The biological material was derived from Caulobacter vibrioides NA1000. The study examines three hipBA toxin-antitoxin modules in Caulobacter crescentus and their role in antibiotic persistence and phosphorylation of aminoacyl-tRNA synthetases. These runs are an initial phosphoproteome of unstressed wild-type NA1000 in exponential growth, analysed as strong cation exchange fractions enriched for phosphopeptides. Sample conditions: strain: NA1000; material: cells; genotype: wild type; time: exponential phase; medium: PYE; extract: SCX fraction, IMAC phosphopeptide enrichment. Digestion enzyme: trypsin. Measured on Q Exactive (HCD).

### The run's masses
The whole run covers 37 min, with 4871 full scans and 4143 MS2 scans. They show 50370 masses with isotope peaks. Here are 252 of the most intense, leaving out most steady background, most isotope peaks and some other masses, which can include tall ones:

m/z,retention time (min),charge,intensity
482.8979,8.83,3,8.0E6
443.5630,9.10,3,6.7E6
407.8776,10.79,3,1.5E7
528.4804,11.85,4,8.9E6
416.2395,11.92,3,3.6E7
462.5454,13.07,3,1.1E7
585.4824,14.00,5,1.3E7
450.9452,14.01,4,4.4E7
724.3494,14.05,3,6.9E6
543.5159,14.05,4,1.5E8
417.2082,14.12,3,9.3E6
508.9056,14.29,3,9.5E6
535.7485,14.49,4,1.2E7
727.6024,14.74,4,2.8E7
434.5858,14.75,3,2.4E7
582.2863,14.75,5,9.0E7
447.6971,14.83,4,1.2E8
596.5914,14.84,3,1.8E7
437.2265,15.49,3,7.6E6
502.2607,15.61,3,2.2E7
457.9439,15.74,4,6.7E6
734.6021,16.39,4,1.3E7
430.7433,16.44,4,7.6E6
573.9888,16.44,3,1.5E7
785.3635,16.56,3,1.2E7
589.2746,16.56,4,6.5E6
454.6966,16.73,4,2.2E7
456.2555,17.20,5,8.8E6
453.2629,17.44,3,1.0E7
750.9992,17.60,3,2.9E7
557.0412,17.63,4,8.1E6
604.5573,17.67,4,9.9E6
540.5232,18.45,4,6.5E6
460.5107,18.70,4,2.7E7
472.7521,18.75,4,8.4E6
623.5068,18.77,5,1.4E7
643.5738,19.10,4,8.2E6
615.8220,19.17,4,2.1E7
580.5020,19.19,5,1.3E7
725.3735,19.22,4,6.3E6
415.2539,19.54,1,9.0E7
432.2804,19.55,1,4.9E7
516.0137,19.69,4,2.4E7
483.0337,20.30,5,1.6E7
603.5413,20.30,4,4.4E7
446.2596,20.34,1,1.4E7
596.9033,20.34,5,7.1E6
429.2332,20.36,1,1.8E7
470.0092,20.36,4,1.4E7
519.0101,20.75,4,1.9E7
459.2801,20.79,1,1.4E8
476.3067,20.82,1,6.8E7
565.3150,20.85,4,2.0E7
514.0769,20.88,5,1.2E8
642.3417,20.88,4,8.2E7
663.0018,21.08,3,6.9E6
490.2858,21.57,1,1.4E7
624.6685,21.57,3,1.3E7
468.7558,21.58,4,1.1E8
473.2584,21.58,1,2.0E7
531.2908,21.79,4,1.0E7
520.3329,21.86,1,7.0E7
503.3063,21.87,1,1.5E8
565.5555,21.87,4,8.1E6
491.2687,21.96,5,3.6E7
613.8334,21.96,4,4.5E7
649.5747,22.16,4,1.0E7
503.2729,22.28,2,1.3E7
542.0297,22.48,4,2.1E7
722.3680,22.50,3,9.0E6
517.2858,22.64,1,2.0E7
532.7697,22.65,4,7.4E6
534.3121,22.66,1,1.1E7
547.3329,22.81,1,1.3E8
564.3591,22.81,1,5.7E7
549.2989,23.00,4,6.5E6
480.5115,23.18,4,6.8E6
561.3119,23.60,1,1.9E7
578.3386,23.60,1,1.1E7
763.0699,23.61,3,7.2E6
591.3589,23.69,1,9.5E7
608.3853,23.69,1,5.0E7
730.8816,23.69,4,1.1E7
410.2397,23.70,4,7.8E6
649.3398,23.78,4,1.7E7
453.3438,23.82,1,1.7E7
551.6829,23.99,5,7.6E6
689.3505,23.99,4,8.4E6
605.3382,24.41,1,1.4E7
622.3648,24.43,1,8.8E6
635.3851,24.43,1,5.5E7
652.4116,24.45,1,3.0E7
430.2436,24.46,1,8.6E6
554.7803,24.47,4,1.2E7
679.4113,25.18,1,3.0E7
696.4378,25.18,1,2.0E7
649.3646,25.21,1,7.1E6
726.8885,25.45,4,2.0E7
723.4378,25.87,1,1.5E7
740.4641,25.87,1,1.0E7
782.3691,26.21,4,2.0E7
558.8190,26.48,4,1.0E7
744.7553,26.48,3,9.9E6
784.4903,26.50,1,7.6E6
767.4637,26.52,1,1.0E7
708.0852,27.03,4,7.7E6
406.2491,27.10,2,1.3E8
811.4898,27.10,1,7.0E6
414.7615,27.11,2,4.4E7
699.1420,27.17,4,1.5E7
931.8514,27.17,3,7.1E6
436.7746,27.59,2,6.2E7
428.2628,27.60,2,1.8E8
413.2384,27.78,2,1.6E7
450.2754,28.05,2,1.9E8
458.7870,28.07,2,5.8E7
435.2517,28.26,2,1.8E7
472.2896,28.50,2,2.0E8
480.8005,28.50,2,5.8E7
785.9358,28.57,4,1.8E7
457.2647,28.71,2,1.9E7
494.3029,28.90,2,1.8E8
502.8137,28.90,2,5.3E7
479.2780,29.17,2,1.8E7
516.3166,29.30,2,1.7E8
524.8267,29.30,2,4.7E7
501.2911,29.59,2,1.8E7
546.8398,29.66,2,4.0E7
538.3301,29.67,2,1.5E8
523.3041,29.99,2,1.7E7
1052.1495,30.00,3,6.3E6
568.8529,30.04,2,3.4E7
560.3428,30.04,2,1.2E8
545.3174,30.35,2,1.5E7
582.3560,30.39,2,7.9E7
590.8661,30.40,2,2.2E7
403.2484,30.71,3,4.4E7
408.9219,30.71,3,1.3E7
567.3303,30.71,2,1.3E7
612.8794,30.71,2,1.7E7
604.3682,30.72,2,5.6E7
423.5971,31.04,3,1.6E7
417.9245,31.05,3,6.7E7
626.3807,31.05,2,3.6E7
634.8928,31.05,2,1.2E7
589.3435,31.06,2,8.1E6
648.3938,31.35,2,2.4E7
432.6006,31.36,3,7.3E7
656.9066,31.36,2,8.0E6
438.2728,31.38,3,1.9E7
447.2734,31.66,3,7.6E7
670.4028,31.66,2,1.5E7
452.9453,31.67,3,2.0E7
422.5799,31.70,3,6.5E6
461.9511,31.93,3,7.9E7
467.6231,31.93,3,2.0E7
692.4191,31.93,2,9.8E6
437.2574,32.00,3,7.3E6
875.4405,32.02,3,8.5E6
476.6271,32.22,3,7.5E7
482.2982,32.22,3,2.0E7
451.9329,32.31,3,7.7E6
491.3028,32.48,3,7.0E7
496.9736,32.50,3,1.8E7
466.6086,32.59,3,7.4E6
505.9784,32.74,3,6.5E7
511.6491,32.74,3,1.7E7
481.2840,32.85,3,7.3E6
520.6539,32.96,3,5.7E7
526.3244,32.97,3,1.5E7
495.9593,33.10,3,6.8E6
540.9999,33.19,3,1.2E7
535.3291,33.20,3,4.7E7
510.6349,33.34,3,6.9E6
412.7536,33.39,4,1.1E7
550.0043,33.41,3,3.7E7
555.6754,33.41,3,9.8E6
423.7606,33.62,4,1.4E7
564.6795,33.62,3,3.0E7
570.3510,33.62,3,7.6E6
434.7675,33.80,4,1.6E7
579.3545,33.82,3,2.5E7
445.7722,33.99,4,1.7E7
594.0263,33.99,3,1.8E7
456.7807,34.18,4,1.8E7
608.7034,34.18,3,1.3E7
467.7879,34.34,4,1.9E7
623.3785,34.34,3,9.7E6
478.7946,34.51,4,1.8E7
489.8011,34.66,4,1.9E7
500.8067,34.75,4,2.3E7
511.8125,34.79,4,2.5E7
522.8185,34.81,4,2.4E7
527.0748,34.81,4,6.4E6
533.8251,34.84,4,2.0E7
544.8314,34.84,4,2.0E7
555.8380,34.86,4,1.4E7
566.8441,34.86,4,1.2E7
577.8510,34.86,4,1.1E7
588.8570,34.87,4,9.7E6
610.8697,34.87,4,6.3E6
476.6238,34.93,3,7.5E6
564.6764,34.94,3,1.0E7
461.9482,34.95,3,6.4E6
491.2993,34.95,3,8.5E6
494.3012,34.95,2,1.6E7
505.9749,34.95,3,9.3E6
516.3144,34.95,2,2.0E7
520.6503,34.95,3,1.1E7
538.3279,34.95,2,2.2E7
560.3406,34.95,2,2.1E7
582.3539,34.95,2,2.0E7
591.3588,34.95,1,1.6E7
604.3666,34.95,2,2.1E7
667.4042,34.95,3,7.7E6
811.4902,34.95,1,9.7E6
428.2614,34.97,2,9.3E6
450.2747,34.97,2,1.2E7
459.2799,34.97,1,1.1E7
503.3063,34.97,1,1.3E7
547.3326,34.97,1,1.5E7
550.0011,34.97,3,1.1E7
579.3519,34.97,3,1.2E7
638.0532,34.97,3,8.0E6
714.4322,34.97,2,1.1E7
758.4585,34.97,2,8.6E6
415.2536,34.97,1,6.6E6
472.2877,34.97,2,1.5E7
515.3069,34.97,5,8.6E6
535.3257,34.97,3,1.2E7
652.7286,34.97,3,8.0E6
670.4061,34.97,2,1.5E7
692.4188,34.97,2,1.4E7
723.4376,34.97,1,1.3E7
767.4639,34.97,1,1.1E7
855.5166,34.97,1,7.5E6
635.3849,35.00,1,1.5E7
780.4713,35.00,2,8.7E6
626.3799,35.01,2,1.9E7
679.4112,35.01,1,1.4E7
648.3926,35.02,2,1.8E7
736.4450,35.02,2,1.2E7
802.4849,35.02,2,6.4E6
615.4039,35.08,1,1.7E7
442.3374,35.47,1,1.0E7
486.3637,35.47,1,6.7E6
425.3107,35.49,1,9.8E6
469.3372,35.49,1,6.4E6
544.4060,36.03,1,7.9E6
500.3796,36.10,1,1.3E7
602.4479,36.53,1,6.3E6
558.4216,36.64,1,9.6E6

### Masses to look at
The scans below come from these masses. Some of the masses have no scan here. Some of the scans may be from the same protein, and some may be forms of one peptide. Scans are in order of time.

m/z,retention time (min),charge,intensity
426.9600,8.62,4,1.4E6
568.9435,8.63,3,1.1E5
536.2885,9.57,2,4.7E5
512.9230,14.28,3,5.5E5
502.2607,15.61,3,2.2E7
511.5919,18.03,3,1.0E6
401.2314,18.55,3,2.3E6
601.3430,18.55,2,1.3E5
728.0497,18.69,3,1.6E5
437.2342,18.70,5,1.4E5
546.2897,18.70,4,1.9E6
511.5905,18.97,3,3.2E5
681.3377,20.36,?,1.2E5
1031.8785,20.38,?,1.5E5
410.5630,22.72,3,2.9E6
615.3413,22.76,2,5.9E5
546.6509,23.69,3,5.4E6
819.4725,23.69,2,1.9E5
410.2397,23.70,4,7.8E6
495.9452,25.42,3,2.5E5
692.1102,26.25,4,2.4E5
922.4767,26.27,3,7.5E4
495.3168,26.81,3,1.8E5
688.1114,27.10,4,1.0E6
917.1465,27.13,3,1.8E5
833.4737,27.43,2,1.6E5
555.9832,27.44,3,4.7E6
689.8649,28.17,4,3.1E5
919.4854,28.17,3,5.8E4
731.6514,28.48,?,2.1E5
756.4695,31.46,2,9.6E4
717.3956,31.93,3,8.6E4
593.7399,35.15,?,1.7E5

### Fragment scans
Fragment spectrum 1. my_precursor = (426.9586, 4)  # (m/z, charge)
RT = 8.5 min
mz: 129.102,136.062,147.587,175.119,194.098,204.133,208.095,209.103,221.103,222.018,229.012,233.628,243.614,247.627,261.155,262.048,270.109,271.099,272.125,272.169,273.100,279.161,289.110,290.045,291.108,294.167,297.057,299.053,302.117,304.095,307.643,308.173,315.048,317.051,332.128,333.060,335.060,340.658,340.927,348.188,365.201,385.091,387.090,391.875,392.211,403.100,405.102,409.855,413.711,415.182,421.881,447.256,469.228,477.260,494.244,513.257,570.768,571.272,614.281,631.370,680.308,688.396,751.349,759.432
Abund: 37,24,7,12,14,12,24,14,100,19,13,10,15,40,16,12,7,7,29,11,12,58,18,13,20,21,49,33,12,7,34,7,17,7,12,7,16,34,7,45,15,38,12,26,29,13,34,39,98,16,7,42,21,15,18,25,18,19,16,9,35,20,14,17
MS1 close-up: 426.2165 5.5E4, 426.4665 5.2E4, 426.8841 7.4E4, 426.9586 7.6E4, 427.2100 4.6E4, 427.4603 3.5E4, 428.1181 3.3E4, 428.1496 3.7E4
Top hit: RHAEADAQPGDERPR
ID confidence: 99%
From: Phosphoenolpyruvate carboxylase (ppc, Q9A871)
Fragment matches:
175.119: y1 +R
272.169: y2 +P
279.161: y4^2+ +ER
413.711: y7^2+ +PGD
513.257: y9^2+ +AQ
570.768: y10^2+ +D
294.167: b2 +RH
147.587: b2^2+
365.201: b3 +A
494.244: b4 +E
247.627: b4^2+
680.308: b6 +AD
340.658: b6^2+
751.349: b7 +A
469.228: y8-17^2+
270.109: internal-PGD
272.125: internal-AEA
571.272: y10^2+ iso1

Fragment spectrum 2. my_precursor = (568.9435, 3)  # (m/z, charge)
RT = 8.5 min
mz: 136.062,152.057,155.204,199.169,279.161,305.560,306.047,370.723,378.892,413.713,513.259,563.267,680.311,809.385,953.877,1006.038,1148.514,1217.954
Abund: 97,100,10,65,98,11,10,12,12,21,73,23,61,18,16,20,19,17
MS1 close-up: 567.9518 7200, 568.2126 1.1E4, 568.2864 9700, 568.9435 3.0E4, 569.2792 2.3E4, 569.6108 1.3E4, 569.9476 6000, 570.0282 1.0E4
The same neutral mass as scan 1, in a different charge state and at about the same time. Recurring here: that scan's b6, y4^2+, y7^2+ and y9^2+.
Top hit: RHAEADAQPGDERPR
ID confidence: 60%
From: Phosphoenolpyruvate carboxylase (ppc, Q9A871), if the peptide is right
Fragment matches:
279.161: y4^2+
413.713: y7^2+ +PGD
513.259: y9^2+ +AQ
680.311: b6
1148.514: b11
809.385: y7-17
563.267: p-17^3+

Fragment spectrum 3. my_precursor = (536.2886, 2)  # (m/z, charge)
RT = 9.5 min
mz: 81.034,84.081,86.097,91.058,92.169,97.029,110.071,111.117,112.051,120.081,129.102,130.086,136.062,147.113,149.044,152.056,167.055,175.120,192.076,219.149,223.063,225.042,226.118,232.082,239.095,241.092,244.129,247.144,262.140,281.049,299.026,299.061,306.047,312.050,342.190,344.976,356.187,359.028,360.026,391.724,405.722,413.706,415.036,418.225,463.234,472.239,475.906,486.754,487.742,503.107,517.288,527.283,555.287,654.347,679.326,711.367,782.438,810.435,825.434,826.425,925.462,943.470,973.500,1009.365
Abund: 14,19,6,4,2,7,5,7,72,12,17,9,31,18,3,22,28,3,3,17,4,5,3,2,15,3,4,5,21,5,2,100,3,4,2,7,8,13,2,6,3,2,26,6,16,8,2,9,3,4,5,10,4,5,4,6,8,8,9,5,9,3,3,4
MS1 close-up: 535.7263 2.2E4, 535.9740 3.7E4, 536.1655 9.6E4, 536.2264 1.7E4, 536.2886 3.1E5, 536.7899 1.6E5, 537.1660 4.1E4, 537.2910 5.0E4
Top hit: VFNRHGVDK
ID confidence: 99%
From: DNA-directed RNA polymerase subunit beta (rpoB, B8GZW7)
Fragment matches:
147.113: y1 +K
262.140: y2 +D
418.225: y4 +GV
555.287: y5 +H
825.434: y7 +NR
486.754: y8^2+ +F
247.144: b2 +VF
517.288: b4 +NR
654.347: b5 +H
711.367: b6 +G
356.187: b6^2+
810.435: b7 +V
405.722: b7^2+
925.462: b8 +D
463.234: b8^2+
129.102: y1-18
130.086: y1-17
244.129: y2-18
219.149: a2
782.438: a7
527.283: p-18^2+
84.081: imm K-17
110.071: imm H
120.081: imm F

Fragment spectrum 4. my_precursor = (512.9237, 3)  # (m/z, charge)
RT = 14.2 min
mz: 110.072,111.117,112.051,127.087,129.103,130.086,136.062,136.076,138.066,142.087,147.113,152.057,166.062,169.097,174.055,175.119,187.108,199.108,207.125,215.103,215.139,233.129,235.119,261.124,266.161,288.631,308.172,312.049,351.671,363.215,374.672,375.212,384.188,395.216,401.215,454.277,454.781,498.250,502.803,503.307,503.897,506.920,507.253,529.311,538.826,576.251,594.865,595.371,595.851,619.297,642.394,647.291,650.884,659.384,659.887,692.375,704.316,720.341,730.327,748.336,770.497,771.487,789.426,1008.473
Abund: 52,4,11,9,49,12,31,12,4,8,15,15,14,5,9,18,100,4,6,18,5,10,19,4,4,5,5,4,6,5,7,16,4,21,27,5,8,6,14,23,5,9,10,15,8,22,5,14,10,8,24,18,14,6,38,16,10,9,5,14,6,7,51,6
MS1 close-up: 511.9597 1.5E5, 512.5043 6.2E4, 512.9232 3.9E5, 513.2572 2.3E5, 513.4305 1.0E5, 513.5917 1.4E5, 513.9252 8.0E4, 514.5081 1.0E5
Top hit: RSGGW(+31.99)ATPYKPER
ID confidence: 85%
From: DNA-directed RNA polymerase subunit beta (rpoB, B8GZW7)
Fragment matches:
175.119: y1 +R
401.215: y3 +PE
529.311: y4 +K
692.375: y5 +Y
789.426: y6 +P
395.216: y6^2+
576.251: b5
288.631: b5^2+
647.291: b6 +A
748.336: b7 +T
374.672: b7^2+
384.188: y3-17
730.327: b7-18
619.297: a6
720.341: a7
506.920: p-18^3+
507.253: p-17^3+
136.076: imm Y

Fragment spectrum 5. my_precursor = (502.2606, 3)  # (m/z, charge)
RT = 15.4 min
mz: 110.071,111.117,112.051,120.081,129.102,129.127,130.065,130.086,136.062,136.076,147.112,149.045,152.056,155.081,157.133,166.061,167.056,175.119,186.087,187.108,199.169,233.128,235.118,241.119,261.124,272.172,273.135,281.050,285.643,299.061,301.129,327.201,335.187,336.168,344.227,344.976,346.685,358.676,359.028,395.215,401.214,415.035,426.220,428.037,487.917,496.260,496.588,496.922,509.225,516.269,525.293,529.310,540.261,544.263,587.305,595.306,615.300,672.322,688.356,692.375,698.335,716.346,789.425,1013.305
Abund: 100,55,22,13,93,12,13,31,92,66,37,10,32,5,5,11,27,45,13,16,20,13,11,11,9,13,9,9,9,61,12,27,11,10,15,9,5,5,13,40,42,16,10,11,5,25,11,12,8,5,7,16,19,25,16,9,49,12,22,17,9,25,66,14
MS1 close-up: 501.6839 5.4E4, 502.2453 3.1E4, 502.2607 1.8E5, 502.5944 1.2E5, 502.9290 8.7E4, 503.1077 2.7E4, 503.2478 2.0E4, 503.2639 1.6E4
Relative to scan 4, this peptide measures about 31.99 Da lighter. The peaks in common include scan 4's y1, y3, y4, y5, y6 and y6^2+. Shifted by that mass, divided by the ion's charge: scan 4's b5 to 544.263, b6 to 615.300, b7 to 716.346, b7^2+ to 358.676.
Top hit: RSGGWATPYKPER
ID confidence: 99%
From: DNA-directed RNA polymerase subunit beta (rpoB, B8GZW7)
Fragment matches:
175.119: y1 +R
401.214: y3 +PE
529.310: y4 +K
692.375: y5 +Y
789.425: y6 +P
395.215: y6^2+
544.263: b5
615.300: b6 +A
716.346: b7 +T
358.676: b7^2+
698.335: b7-18
516.269: a5
587.305: a6
688.356: a7
496.260: p-18^3+
496.588: p-17^3+
301.129: internal-GGW
136.076: imm Y
496.922: p-17^3+ iso1

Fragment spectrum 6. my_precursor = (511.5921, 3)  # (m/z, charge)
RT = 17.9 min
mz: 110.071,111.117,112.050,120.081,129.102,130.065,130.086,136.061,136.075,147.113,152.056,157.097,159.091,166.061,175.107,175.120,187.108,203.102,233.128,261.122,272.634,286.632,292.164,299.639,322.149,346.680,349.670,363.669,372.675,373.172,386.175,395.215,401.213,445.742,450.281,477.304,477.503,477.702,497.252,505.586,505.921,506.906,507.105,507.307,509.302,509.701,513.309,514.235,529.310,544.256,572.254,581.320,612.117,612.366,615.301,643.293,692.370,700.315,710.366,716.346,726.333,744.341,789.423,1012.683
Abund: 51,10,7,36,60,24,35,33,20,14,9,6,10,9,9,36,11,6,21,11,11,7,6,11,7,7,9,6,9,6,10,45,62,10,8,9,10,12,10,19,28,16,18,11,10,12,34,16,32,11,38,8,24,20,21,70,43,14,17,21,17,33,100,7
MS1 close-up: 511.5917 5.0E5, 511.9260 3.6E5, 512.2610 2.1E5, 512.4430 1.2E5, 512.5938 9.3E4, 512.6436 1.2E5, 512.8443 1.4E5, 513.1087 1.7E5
Compared with scan 5, the neutral mass is about 27.99 Da heavier. Shared peaks include scan 5's y1, y3, y4, y5, y6 and y6^2+. Shifted by that mass, divided by the ion's charge: scan 5's b5 to 572.254, b6 to 643.293, b7 to 744.341, b7^2+ to 372.675.
Top hit: (+27.99)-RSGGWATPYKPER
ID confidence: 55%
Alternatives: RS(+27.99)GGWATPYKPER [5%]
From: DNA-directed RNA polymerase subunit beta (rpoB, B8GZW7), if the peptide is right
Fragment matches, assuming the first:
175.120: y1 +R
401.213: y3 +PE
529.310: y4 +K
692.370: y5 +Y
789.423: y6 +P
395.215: y6^2+
445.742: y7^2+ +T
386.175: b4
572.254: b5 +W
286.632: b5^2+
643.293: b6 +A
322.149: b6^2+
744.341: b7 +T
372.675: b7^2+
615.301: b11^2+
726.333: b7-18
363.669: b7-18^2+
716.346: a7
505.586: p-18^3+
505.921: p-17^3+
233.128: internal-PY-28
261.122: internal-PY
292.164: internal-YK
136.075: imm Y
159.091: imm W

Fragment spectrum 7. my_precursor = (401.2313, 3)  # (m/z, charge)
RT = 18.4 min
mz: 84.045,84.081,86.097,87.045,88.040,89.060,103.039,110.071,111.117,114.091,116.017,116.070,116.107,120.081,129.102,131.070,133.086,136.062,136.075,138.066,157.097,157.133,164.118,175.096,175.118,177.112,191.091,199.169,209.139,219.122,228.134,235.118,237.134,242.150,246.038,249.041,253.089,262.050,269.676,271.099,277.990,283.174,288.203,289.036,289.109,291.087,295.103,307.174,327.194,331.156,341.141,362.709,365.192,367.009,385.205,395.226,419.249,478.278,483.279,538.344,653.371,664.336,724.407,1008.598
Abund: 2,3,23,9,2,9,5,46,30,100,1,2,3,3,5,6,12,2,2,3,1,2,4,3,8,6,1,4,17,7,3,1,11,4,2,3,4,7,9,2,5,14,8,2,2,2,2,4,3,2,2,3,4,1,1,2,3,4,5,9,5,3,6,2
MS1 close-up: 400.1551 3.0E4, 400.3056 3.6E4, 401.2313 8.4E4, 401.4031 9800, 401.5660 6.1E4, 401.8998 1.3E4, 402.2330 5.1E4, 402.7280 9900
Top hit: HVGALADHILR
ID confidence: 99%
From: Ribosomal silencing factor RsfS (rsfS, A0A0H3CCI2)
Fragment matches:
175.118: y1 +R
288.203: y2 +L
538.344: y4 +HI
269.676: y4^2+
653.371: y5 +D
724.407: y6 +A
362.709: y6^2+
419.249: y7^2+ +L
483.279: y9^2+ +GA
237.134: b2 +HV
365.192: b4 +GA
478.278: b5 +L
664.336: b7 +AD
219.122: b2-18
209.139: a2
395.226: p-18^3+
228.134: internal-VGA
242.150: internal-GAL
86.097: imm L/I
88.040: imm D
110.071: imm H

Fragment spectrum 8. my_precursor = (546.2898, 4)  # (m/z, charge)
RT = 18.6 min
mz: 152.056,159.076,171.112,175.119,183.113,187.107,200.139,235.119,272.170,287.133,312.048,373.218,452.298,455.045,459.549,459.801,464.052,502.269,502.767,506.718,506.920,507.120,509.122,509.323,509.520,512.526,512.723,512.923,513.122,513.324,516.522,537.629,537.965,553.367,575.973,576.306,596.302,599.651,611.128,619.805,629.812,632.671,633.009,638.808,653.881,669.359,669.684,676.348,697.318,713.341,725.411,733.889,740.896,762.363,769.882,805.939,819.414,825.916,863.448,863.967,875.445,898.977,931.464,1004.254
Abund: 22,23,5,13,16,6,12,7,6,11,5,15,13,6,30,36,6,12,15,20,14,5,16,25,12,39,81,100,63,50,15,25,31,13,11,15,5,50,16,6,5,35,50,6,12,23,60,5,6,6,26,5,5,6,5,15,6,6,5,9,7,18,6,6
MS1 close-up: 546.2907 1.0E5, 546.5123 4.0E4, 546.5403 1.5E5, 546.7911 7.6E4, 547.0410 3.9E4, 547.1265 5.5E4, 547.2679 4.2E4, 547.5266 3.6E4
Top hit: SAQVADLGGRYGDRHPELLK
ID confidence: 90%
From: non-specific protein-tyrosine kinase (CCNA_00163, A0A0H3C4L4)
Fragment matches:
805.939: y14^2+
537.629: y14^3+
863.448: y15^2+ +D
575.973: y15^3+
898.977: y16^2+ +A
599.651: y16^3+
632.671: y17^3+ +V
159.076: b2 +SA
287.133: b3 +Q
740.896: y13-17^2+
537.965: y14^3+ iso1
576.306: y15^3+ iso1
633.009: y17^3+ iso1

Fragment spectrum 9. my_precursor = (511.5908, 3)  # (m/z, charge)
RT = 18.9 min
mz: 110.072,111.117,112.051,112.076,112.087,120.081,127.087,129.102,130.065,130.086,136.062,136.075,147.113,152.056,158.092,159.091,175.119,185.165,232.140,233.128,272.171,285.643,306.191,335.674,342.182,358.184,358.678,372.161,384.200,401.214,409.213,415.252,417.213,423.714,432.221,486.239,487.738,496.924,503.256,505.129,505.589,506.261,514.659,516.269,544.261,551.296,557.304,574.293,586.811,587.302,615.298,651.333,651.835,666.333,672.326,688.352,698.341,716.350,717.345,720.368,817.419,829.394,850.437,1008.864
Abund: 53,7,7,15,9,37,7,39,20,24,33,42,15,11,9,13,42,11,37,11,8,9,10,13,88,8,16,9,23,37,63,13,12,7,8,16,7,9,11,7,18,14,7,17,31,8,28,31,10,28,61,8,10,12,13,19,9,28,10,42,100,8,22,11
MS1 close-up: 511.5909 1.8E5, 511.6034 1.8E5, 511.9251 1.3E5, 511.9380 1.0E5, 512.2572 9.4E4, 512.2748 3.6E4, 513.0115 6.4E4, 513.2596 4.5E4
Relative to scan 5, this peptide measures about 27.99 Da heavier. Recurring here: that scan's b5, b6, b7, b7^2+, y1 and y3. Shifted by that mass, divided by the ion's charge: that scan's y4 to 557.304, y5 to 720.368, y6 to 817.419, y6^2+ to 409.213.
Top hit: RSGGWATPYK(+27.99)PER
ID confidence: 90%
From: DNA-directed RNA polymerase subunit beta (rpoB, B8GZW7)
Fragment matches:
175.119: y1 +R
401.214: y3 +PE
557.304: y4 +K(+27.99)
720.368: y5 +Y
817.419: y6 +P
409.213: y6^2+
358.184: b4
544.261: b5 +W
615.298: b6 +A
716.350: b7 +T
358.678: b7^2+
158.092: y1-17
698.341: b7-18
516.269: a5
587.302: a6
688.352: a7
505.589: p-18^3+
417.213: internal-PYK(+27.99)
112.087: imm R-17
136.075: imm Y
159.091: imm W

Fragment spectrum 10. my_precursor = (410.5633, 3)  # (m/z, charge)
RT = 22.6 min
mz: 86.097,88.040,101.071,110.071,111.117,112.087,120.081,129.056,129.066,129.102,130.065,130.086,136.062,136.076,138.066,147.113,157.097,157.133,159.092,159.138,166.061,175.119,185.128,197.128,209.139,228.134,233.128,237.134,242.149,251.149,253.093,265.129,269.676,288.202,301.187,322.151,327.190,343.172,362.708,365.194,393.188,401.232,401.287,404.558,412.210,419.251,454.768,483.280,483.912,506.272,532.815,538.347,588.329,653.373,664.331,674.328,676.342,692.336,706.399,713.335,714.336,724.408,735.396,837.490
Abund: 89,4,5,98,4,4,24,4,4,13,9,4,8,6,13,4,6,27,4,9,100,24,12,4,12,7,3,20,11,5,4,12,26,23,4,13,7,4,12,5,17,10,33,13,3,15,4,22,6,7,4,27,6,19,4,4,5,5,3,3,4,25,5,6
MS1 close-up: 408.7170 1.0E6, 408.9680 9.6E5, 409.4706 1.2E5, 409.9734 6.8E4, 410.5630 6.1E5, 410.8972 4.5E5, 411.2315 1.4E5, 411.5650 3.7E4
Relative to scan 7, this peptide measures about 28.00 Da heavier. Shared peaks include scan 7's y2, y4, y4^2+, y5, y6, y6^2+, y7^2+ and y9^2+. Shifted by that mass: that scan's b2 to 265.129, b4 to 393.188, b5 to 506.272, b7 to 692.336.
Top hit: (+27.99)-HVGALADHILR
ID confidence: 90%
From: Ribosomal silencing factor RsfS (rsfS, A0A0H3CCI2)
Fragment matches:
175.119: y1 +R
288.202: y2 +L
401.287: y3 +I
538.347: y4 +H
269.676: y4^2+
653.373: y5 +D
327.190: y5^2+
724.408: y6 +A
362.708: y6^2+
837.490: y7 +L
419.251: y7^2+
454.768: y8^2+ +A
483.280: y9^2+ +G
532.815: y10^2+ +V
166.061: b1 +(+27.99)-H
265.129: b2 +V
322.151: b3 +G
393.188: b4 +A
506.272: b5 +L
692.336: b7 +AD
706.399: y6-18
674.328: b7-18
138.066: a1
237.134: a2
365.194: a4
404.558: p-18^3+
101.071: internal-GA-28
129.066: internal-GA
129.102: internal-VG-28
157.097: internal-VG
157.133: internal-AL-28
185.128: internal-AL
228.134: internal-VGA
242.149: internal-GAL
251.149: internal-HI
253.093: internal-DH
86.097: imm L/I
88.040: imm D
110.071: imm H
112.087: imm R-17

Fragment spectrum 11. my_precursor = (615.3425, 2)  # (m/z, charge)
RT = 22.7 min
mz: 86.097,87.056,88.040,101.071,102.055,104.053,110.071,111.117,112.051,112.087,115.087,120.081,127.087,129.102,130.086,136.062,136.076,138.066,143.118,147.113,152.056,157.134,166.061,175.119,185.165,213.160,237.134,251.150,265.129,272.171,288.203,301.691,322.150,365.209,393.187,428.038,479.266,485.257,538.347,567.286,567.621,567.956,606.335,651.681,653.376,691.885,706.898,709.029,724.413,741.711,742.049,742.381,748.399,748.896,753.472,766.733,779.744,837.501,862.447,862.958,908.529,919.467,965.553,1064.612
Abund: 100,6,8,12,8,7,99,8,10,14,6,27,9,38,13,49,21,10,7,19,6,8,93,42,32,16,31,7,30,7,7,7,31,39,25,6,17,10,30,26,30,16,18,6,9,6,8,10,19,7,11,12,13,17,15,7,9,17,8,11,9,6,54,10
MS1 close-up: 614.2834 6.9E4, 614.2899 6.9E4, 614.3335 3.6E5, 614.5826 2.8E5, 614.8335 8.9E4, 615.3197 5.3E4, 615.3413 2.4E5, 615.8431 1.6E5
The same neutral mass as scan 10, in a different charge state and at about the same time. Shared peaks include that scan's b3, b4, y1, y2, y4, y5, y6 and y7.
Top hit: (+27.99)-HVGALADHILR
ID confidence: 90%
From: Ribosomal silencing factor RsfS (rsfS, A0A0H3CCI2)
Fragment matches:
175.119: y1 +R
288.203: y2 +L
538.347: y4 +HI
653.376: y5 +D
724.413: y6 +A
837.501: y7 +L
908.529: y8 +A
965.553: y9 +G
1064.612: y10 +V
166.061: b1 +(+27.99)-H
265.129: b2 +V
322.150: b3 +G
393.187: b4 +A
138.066: a1
237.134: a2
606.335: p-18^2+
251.150: internal-HI
86.097: imm L/I
88.040: imm D
110.071: imm H
112.087: imm R-17

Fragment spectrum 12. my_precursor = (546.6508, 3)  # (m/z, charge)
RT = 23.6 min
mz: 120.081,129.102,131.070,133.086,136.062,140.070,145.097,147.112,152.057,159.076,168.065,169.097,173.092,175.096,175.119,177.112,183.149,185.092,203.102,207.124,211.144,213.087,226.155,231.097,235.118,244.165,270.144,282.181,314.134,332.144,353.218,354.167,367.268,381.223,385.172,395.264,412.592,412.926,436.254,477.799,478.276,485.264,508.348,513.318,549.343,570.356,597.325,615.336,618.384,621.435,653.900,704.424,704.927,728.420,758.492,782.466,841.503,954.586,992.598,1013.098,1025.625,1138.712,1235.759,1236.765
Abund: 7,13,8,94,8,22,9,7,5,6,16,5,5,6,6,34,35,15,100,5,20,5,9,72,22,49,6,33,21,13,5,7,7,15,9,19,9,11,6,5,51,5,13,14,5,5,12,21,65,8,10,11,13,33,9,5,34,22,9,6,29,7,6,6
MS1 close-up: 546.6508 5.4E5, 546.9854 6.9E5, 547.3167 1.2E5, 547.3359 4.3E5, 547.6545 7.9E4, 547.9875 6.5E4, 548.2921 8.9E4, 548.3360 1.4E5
Top hit: TETAPIALILHPHPK
ID confidence: 99%
From: Alpha/beta hydrolase family protein (CCNA_01943, A0A0H3C8L2)
Fragment matches:
147.112: y1 +K
244.165: y2 +P
381.223: y3 +H
478.276: y4 +P
615.336: y5 +H
728.420: y6 +L
841.503: y7 +I
954.586: y8 +L
477.799: y8^2+
1025.625: y9 +A
513.318: y9^2+
1138.712: y10 +I
1235.759: y11 +P
618.384: y11^2+
653.900: y12^2+ +A
704.424: y13^2+ +T
231.097: b2 +TE
332.144: b3 +T
129.102: y1-18
226.155: y2-18
213.087: b2-18
314.134: b3-18
385.172: b4-18
203.102: a2
145.097: internal-TA-28
169.097: internal-AP
173.092: internal-TA
183.149: internal-PI-28
207.124: internal-HP-28
211.144: internal-PI
235.118: internal-HP
270.144: internal-TAP
282.181: internal-API
353.218: internal-APIA
395.264: internal-PIAL
485.264: internal-LHPH
508.348: internal-PIALI
621.435: internal-PIALIL
704.927: y13^2+ iso1
1236.765: y11 iso1

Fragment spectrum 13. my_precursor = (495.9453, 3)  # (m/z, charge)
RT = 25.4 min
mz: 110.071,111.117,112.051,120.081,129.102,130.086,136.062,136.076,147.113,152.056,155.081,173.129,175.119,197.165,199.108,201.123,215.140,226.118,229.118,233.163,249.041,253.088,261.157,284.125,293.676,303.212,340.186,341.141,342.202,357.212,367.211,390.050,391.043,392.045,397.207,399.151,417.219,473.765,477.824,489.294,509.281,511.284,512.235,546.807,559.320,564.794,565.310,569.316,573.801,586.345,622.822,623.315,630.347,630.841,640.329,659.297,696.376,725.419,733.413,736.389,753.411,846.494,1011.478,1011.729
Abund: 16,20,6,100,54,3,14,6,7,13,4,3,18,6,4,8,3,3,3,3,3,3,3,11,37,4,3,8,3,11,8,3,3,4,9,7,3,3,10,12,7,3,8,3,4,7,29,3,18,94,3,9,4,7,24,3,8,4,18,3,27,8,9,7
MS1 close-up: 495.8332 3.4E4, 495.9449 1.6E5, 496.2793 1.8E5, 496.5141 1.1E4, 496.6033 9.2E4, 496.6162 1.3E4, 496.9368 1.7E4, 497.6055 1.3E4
Top hit: KIDPGELFPWKR
ID confidence: 99%
From: N-acetylmuramoyl-L-alanine amidase (CCNA_02650, A0A0H3CAA9)
Fragment matches:
175.119: y1 +R
303.212: y2 +K
489.294: y3 +W
586.345: y4 +P
293.676: y4^2+
733.413: y5 +F
367.211: y5^2+
846.494: y6 +L
565.310: y9^2+ +PGE
622.822: y10^2+ +D
357.212: b3 +KID
511.284: b5 +PG
640.329: b6 +E
753.411: b7 +L
569.316: y4-17
340.186: b3-17
736.389: b7-17
725.419: a7
155.081: internal-PG
201.123: internal-ID-28
229.118: internal-ID
233.163: internal-LF-28
261.157: internal-LF
284.125: internal-PGE
397.207: internal-PGEL
399.151: internal-DPGE
120.081: imm F

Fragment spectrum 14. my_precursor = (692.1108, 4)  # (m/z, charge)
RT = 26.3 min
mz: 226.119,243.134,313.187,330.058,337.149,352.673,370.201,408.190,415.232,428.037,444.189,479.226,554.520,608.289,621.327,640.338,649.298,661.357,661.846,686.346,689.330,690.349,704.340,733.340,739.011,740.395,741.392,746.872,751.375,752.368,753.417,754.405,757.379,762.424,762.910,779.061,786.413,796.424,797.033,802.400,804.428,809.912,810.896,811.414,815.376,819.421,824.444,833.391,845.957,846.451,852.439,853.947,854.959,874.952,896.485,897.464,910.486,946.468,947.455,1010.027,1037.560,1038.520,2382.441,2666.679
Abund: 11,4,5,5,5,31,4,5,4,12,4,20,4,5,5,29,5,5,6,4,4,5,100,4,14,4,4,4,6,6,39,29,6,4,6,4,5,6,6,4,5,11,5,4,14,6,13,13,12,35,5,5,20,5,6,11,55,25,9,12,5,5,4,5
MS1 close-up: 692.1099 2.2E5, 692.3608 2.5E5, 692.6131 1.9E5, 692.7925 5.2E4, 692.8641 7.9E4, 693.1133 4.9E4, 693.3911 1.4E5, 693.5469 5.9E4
Top hit: LAQGVFAHVRPTLDWQIEPQAM(+15.99)NK
ID confidence: 90%
From: Histidine phosphotransferase ChpT (chpT, A0A0H3CDR5)
Fragment matches:
408.190: y3 +M(+15.99)NK
479.226: y4 +A
704.340: y6 +PQ
352.673: y6^2+
833.391: y7 +E
946.468: y8 +I
313.187: b3 +LAQ
370.201: b4 +G
824.444: b8
753.417: b14^2+
846.451: b15^2+ +W
910.486: b16^2+ +Q
415.232: y4-64
640.338: y6-64
815.376: y7-18
226.119: internal-PQ
243.134: internal-IE
444.189: internal-PQAM(+15.99)

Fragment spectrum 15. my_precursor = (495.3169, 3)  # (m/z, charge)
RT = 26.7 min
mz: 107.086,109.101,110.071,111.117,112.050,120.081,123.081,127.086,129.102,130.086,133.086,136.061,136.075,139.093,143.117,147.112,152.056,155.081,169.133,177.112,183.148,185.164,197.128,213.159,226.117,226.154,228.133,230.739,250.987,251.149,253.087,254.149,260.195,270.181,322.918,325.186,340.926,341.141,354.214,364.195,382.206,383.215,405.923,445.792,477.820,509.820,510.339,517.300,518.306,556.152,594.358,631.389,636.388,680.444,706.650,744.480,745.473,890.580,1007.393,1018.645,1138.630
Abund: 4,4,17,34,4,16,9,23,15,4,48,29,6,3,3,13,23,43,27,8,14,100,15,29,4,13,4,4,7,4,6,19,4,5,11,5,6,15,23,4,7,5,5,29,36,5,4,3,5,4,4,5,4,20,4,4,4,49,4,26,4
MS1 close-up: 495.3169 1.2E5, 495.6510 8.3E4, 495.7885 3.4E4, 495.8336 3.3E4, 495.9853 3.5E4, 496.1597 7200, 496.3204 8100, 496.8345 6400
Top hit: VLGPVGAPIGLHLIK
ID confidence: 99%
From: Acetyltransferase, GNAT family (CCNA_00859, A0A0H3C7Z7)
Fragment matches:
147.112: y1 +K
260.195: y2 +I
510.339: y4 +HL
680.444: y6 +GL
890.580: y8 +PI
445.792: y8^2+
1018.645: y10 +GA
509.820: y10^2+
636.388: y13^2+ +GPV
213.159: b2 +VL
270.181: b3 +G
594.358: b7
129.102: y1-18
130.086: y1-17
185.164: a2
226.117: internal-GAP
228.133: internal-VGA
254.149: internal-GPV
325.186: internal-PVGA
518.306: internal-PIGLH
631.389: internal-PIGLHL
110.071: imm H

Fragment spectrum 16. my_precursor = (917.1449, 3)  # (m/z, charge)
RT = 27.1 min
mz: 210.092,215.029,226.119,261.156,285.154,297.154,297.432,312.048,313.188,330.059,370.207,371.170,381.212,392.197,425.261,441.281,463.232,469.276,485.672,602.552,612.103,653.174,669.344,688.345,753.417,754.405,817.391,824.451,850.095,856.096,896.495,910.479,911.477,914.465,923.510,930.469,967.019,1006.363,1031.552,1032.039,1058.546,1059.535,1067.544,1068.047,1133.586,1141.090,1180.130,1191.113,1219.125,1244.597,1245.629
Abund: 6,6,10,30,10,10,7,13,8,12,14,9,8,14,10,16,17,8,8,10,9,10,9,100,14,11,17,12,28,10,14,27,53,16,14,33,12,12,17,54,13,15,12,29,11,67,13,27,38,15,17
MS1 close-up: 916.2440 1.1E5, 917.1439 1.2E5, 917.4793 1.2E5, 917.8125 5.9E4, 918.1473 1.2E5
Against scan 14, this peptide measures about 16.00 Da lighter. Shared peaks include that scan's b3, b4, b8, b14^2+ and b16^2+. Shifted by that mass: that scan's y3 to 392.197, y4 to 463.232, y6 to 688.345, y7 to 817.391, y8 to 930.469.
Top hit: LAQGVFAHVRPTLDWQIEPQAMNK
ID confidence: 99%
From: Histidine phosphotransferase ChpT (chpT, A0A0H3CDR5)
Fragment matches:
261.156: y2 +NK
392.197: y3 +M
463.232: y4 +A
688.345: y6 +PQ
817.391: y7 +E
930.469: y8 +I
1058.546: y9 +Q
1244.597: y10 +W
1032.039: y17^2+
1067.544: y18^2+ +A
1141.090: y19^2+ +F
1219.125: y21^2+ +GV
313.188: b3 +LAQ
370.207: b4 +G
469.276: b5 +V
824.451: b8 +FAH
923.510: b9 +V
753.417: b14^2+
910.479: b16^2+ +WQ
967.019: b17^2+ +I
1031.552: b18^2+ +E
441.281: a5
911.477: p-17^3+
226.119: internal-PQ
285.154: internal-QGV
297.154: internal-PQA
1068.047: y18^2+ iso1

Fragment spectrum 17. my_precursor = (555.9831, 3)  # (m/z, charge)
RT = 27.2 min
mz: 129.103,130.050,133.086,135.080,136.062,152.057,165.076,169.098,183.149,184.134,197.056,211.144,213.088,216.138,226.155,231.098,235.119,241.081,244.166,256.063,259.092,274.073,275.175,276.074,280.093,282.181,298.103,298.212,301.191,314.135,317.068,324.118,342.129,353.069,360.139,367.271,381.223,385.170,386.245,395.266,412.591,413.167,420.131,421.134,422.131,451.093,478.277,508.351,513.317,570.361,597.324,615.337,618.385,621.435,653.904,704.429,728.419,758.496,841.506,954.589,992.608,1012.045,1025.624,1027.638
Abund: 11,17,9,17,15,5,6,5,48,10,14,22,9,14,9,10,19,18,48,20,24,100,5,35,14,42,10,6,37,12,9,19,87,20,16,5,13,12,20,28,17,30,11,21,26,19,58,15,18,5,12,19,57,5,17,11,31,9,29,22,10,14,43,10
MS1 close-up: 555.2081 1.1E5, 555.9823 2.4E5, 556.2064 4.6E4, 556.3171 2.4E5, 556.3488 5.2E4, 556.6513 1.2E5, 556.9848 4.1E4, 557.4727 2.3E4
Compared with scan 12, the neutral mass is about 28.00 Da heavier. Recurring here: that scan's y6, y7, y8, y9, y9^2+, y11^2+, y12^2+ and y13^2+. Shifted by that mass: scan 12's b2 to 259.092, b3 to 360.139.
Top hit: (+27.99)-TETAPIALILHPHPK
ID confidence: 90%
From: Alpha/beta hydrolase family protein (CCNA_01943, A0A0H3C8L2)
Fragment matches:
244.166: y2 +PK
381.223: y3 +H
478.277: y4 +P
615.337: y5 +H
728.419: y6 +L
841.506: y7 +I
954.589: y8 +L
1025.624: y9 +A
513.317: y9^2+
618.385: y11^2+ +PI
653.904: y12^2+ +A
704.429: y13^2+ +T
130.050: b1 +(+27.99)-T
259.092: b2 +E
360.139: b3 +T
129.103: y1-18
226.155: y2-18
241.081: b2-18
342.129: b3-18
413.167: b4-18
231.098: a2
169.098: internal-AP
183.149: internal-PI-28
211.144: internal-PI
235.119: internal-HP
282.181: internal-API
298.212: internal-IAL
395.266: internal-PIAL
508.351: internal-PIALI
621.435: internal-PIALIL

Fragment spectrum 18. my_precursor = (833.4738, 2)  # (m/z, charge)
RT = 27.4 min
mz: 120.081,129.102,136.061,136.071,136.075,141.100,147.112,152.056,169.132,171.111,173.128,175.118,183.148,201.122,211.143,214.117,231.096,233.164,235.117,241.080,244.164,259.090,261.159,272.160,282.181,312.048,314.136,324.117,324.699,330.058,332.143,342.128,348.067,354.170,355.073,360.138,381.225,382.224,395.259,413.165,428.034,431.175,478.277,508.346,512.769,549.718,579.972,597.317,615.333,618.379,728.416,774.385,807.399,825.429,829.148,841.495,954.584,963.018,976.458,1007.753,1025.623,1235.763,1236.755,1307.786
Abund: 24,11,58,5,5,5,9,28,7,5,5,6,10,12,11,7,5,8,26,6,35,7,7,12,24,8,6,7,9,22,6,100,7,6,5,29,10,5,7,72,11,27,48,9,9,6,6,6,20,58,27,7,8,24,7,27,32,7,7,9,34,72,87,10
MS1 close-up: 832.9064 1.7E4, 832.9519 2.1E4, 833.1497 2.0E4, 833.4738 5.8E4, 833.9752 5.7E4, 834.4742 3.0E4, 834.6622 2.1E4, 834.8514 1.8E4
The same neutral mass as scan 17, at another charge and at about the same time. Recurring here: that scan's y3, y4, y5, y6, y7, y8, y9 and y11^2+.
Top hit: (+27.99)-TETAPIALILHPHPK
ID confidence: 90%
From: Alpha/beta hydrolase family protein (CCNA_01943, A0A0H3C8L2)
Fragment matches:
147.112: y1 +K
244.164: y2 +P
381.225: y3 +H
478.277: y4 +P
615.333: y5 +H
728.416: y6 +L
841.495: y7 +I
954.584: y8 +L
1025.623: y9 +A
1235.763: y11 +PI
618.379: y11^2+
259.090: b2 +(+27.99)-TE
360.138: b3 +T
431.175: b4 +A
825.429: b8
129.102: y1-18
241.080: b2-18
342.128: b3-18
413.165: b4-18
231.096: a2
332.143: a3
183.148: internal-PI-28
211.143: internal-PI
235.117: internal-HP
282.181: internal-API
508.346: internal-PIALI

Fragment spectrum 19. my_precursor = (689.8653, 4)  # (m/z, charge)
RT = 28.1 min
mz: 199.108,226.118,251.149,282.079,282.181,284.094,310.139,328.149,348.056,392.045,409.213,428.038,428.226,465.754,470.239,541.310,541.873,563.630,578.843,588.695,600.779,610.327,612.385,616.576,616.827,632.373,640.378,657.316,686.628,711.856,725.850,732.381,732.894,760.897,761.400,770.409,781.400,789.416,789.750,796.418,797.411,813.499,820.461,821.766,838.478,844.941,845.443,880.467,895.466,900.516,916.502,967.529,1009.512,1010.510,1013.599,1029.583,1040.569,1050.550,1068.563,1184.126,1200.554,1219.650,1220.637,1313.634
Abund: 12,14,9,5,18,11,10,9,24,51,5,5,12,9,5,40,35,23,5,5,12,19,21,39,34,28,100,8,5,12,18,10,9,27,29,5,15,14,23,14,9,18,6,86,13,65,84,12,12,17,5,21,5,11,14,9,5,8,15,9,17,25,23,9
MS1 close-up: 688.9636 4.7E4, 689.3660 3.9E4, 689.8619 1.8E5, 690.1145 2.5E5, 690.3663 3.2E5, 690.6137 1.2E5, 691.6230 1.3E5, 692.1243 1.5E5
Top hit: ARAEIVPTETPAGPFPLEVWRYEK
ID confidence: 99%
From: Acetyltransferase, GNAT family (CCNA_00859, A0A0H3C7Z7)
Fragment matches:
781.400: y5
880.467: y6 +V
1009.512: y7 +E
1219.650: y9 +PL
610.327: y9^2+
732.381: y11^2+ +PF
760.897: y12^2+ +G
796.418: y13^2+ +A
844.941: y14^2+ +P
563.630: y14^3+
895.466: y15^2+ +T
1010.510: y17^2+ +TE
428.226: b4
541.310: b5 +I
640.378: b6 +V
838.478: b8 +PT
967.529: b9 +E
1068.563: b10 +T
1220.637: y21-18^2+
820.461: b8-18
1050.550: b10-18
612.385: a6
1040.569: a10
226.118: internal-PAG
310.139: internal-PTE-18
328.149: internal-PTE
470.239: internal-PAGPF
761.400: y12^2+ iso1
845.443: y14^2+ iso1

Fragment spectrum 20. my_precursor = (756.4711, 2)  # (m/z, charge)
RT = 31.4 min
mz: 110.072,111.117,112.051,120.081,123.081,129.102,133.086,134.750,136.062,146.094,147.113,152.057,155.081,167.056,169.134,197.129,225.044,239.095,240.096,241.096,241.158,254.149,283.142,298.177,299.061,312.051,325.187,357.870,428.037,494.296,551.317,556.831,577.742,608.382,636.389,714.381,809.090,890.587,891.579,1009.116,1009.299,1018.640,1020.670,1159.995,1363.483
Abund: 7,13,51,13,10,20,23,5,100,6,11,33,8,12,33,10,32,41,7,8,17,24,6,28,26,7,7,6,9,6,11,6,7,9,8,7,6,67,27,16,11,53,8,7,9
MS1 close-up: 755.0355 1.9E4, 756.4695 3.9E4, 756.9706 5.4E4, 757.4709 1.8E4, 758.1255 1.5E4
Top hit: (+27.99)-VLGPVGAPIGLHLIK
ID confidence: 35%
From: Acetyltransferase, GNAT family (CCNA_00859, A0A0H3C7Z7), if the peptide is right
Fragment matches:
147.113: y1 +K
890.587: y8
1018.640: y10 +GA
636.389: y13^2+ +GPV
241.158: b2 +(+27.99)-VL
298.177: b3 +G
494.296: b5 +PV
551.317: b6 +G
129.102: y1-18
254.149: internal-GPV
325.187: internal-PVGA
110.072: imm H

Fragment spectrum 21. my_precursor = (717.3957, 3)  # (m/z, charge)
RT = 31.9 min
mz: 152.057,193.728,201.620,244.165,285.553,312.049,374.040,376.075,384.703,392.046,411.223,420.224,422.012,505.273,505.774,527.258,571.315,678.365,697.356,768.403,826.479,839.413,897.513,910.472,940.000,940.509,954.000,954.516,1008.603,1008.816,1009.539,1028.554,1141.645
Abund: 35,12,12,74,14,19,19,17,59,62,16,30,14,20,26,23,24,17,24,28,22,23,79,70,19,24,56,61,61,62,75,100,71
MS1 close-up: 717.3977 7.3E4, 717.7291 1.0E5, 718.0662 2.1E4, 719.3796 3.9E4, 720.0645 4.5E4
Top hit: (+27.99)-RNLDGLAAAVLMASERPIPK
ID confidence: 65%
From: Phosphoenolpyruvate carboxylase (ppc, Q9A871), if the peptide is right
Fragment matches:
244.165: y2 +PK
826.479: y7
897.513: y8 +A
1028.554: y9 +M
1141.645: y10 +L
571.315: y10^2+
527.258: b4
697.356: b6 +GL
768.403: b7 +A
384.703: b7^2+
420.224: b8^2+ +A
910.472: b9 +A
1009.539: b10 +V
505.273: b10^2+
954.000: b18^2+
505.774: y9-18^2+
411.223: b8-18^2+

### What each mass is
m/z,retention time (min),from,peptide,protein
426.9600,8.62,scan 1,RHAEADAQPGDERPR,ppc
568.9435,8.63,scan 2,RHAEADAQPGDERPR (uncertain),"ppc, if the peptide is right"
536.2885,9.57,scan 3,VFNRHGVDK,rpoB
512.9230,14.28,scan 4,RSGGW(+31.99)ATPYKPER,rpoB
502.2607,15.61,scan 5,RSGGWATPYKPER,rpoB
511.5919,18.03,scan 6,(+27.99)-RSGGWATPYKPER (uncertain),"rpoB, if the peptide is right"
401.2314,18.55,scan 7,HVGALADHILR,rsfS
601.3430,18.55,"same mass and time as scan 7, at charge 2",HVGALADHILR,rsfS
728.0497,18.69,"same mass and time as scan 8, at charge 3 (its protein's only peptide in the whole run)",SAQVADLGGRYGDRHPELLK,non-specific protein-tyrosine kinase (A0A0H3C4L4) (rests on one peptide)
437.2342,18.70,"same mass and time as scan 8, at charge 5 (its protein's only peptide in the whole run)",SAQVADLGGRYGDRHPELLK,non-specific protein-tyrosine kinase (A0A0H3C4L4) (rests on one peptide)
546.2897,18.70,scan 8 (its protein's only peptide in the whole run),SAQVADLGGRYGDRHPELLK,non-specific protein-tyrosine kinase (A0A0H3C4L4) (rests on one peptide)
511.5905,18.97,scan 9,RSGGWATPYK(+27.99)PER,rpoB
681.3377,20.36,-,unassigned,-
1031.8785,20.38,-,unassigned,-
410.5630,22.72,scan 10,(+27.99)-HVGALADHILR,rsfS
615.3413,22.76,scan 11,(+27.99)-HVGALADHILR,rsfS
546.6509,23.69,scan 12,TETAPIALILHPHPK,Alpha/beta hydrolase family protein (A0A0H3C8L2)
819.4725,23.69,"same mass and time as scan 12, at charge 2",TETAPIALILHPHPK,Alpha/beta hydrolase family protein (A0A0H3C8L2)
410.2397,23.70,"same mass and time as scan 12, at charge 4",TETAPIALILHPHPK,Alpha/beta hydrolase family protein (A0A0H3C8L2)
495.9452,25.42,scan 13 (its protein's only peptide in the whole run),KIDPGELFPWKR,N-acetylmuramoyl-L-alanine amidase (A0A0H3CAA9) (rests on one peptide)
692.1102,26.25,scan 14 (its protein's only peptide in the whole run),LAQGVFAHVRPTLDWQIEPQAM(+15.99)NK,chpT (rests on one peptide)
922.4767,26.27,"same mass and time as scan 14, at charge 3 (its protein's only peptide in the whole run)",LAQGVFAHVRPTLDWQIEPQAM(+15.99)NK,chpT (rests on one peptide)
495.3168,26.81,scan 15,VLGPVGAPIGLHLIK,"Acetyltransferase, GNAT family (A0A0H3C7Z7)"
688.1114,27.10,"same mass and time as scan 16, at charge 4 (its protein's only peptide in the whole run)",LAQGVFAHVRPTLDWQIEPQAMNK,chpT (rests on one peptide)
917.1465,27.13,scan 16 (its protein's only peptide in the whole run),LAQGVFAHVRPTLDWQIEPQAMNK,chpT (rests on one peptide)
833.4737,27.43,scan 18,(+27.99)-TETAPIALILHPHPK,Alpha/beta hydrolase family protein (A0A0H3C8L2)
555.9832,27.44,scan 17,(+27.99)-TETAPIALILHPHPK,Alpha/beta hydrolase family protein (A0A0H3C8L2)
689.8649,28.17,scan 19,ARAEIVPTETPAGPFPLEVWRYEK,"Acetyltransferase, GNAT family (A0A0H3C7Z7)"
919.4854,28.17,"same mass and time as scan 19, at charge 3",ARAEIVPTETPAGPFPLEVWRYEK,"Acetyltransferase, GNAT family (A0A0H3C7Z7)"
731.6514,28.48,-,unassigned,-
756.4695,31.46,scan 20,(+27.99)-VLGPVGAPIGLHLIK (only a guess),"Acetyltransferase, GNAT family (A0A0H3C7Z7), if the peptide is right"
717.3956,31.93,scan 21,(+27.99)-RNLDGLAAAVLMASERPIPK (uncertain),"ppc, if the peptide is right"
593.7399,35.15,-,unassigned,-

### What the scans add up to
- Scans 3, 4, 5 and 9: 2 peptides of DNA-directed RNA polymerase subunit beta (rpoB, B8GZW7). These scans cover residues 239-251 and 939-947 of its 1356 residues. Scan 6 may belong here too.
- Scans 15 and 19: 2 peptides of Acetyltransferase, GNAT family (CCNA_00859, A0A0H3C7Z7). These scans cover residues 187-201 and 262-285 of its 295 residues. Scan 20 may belong here too.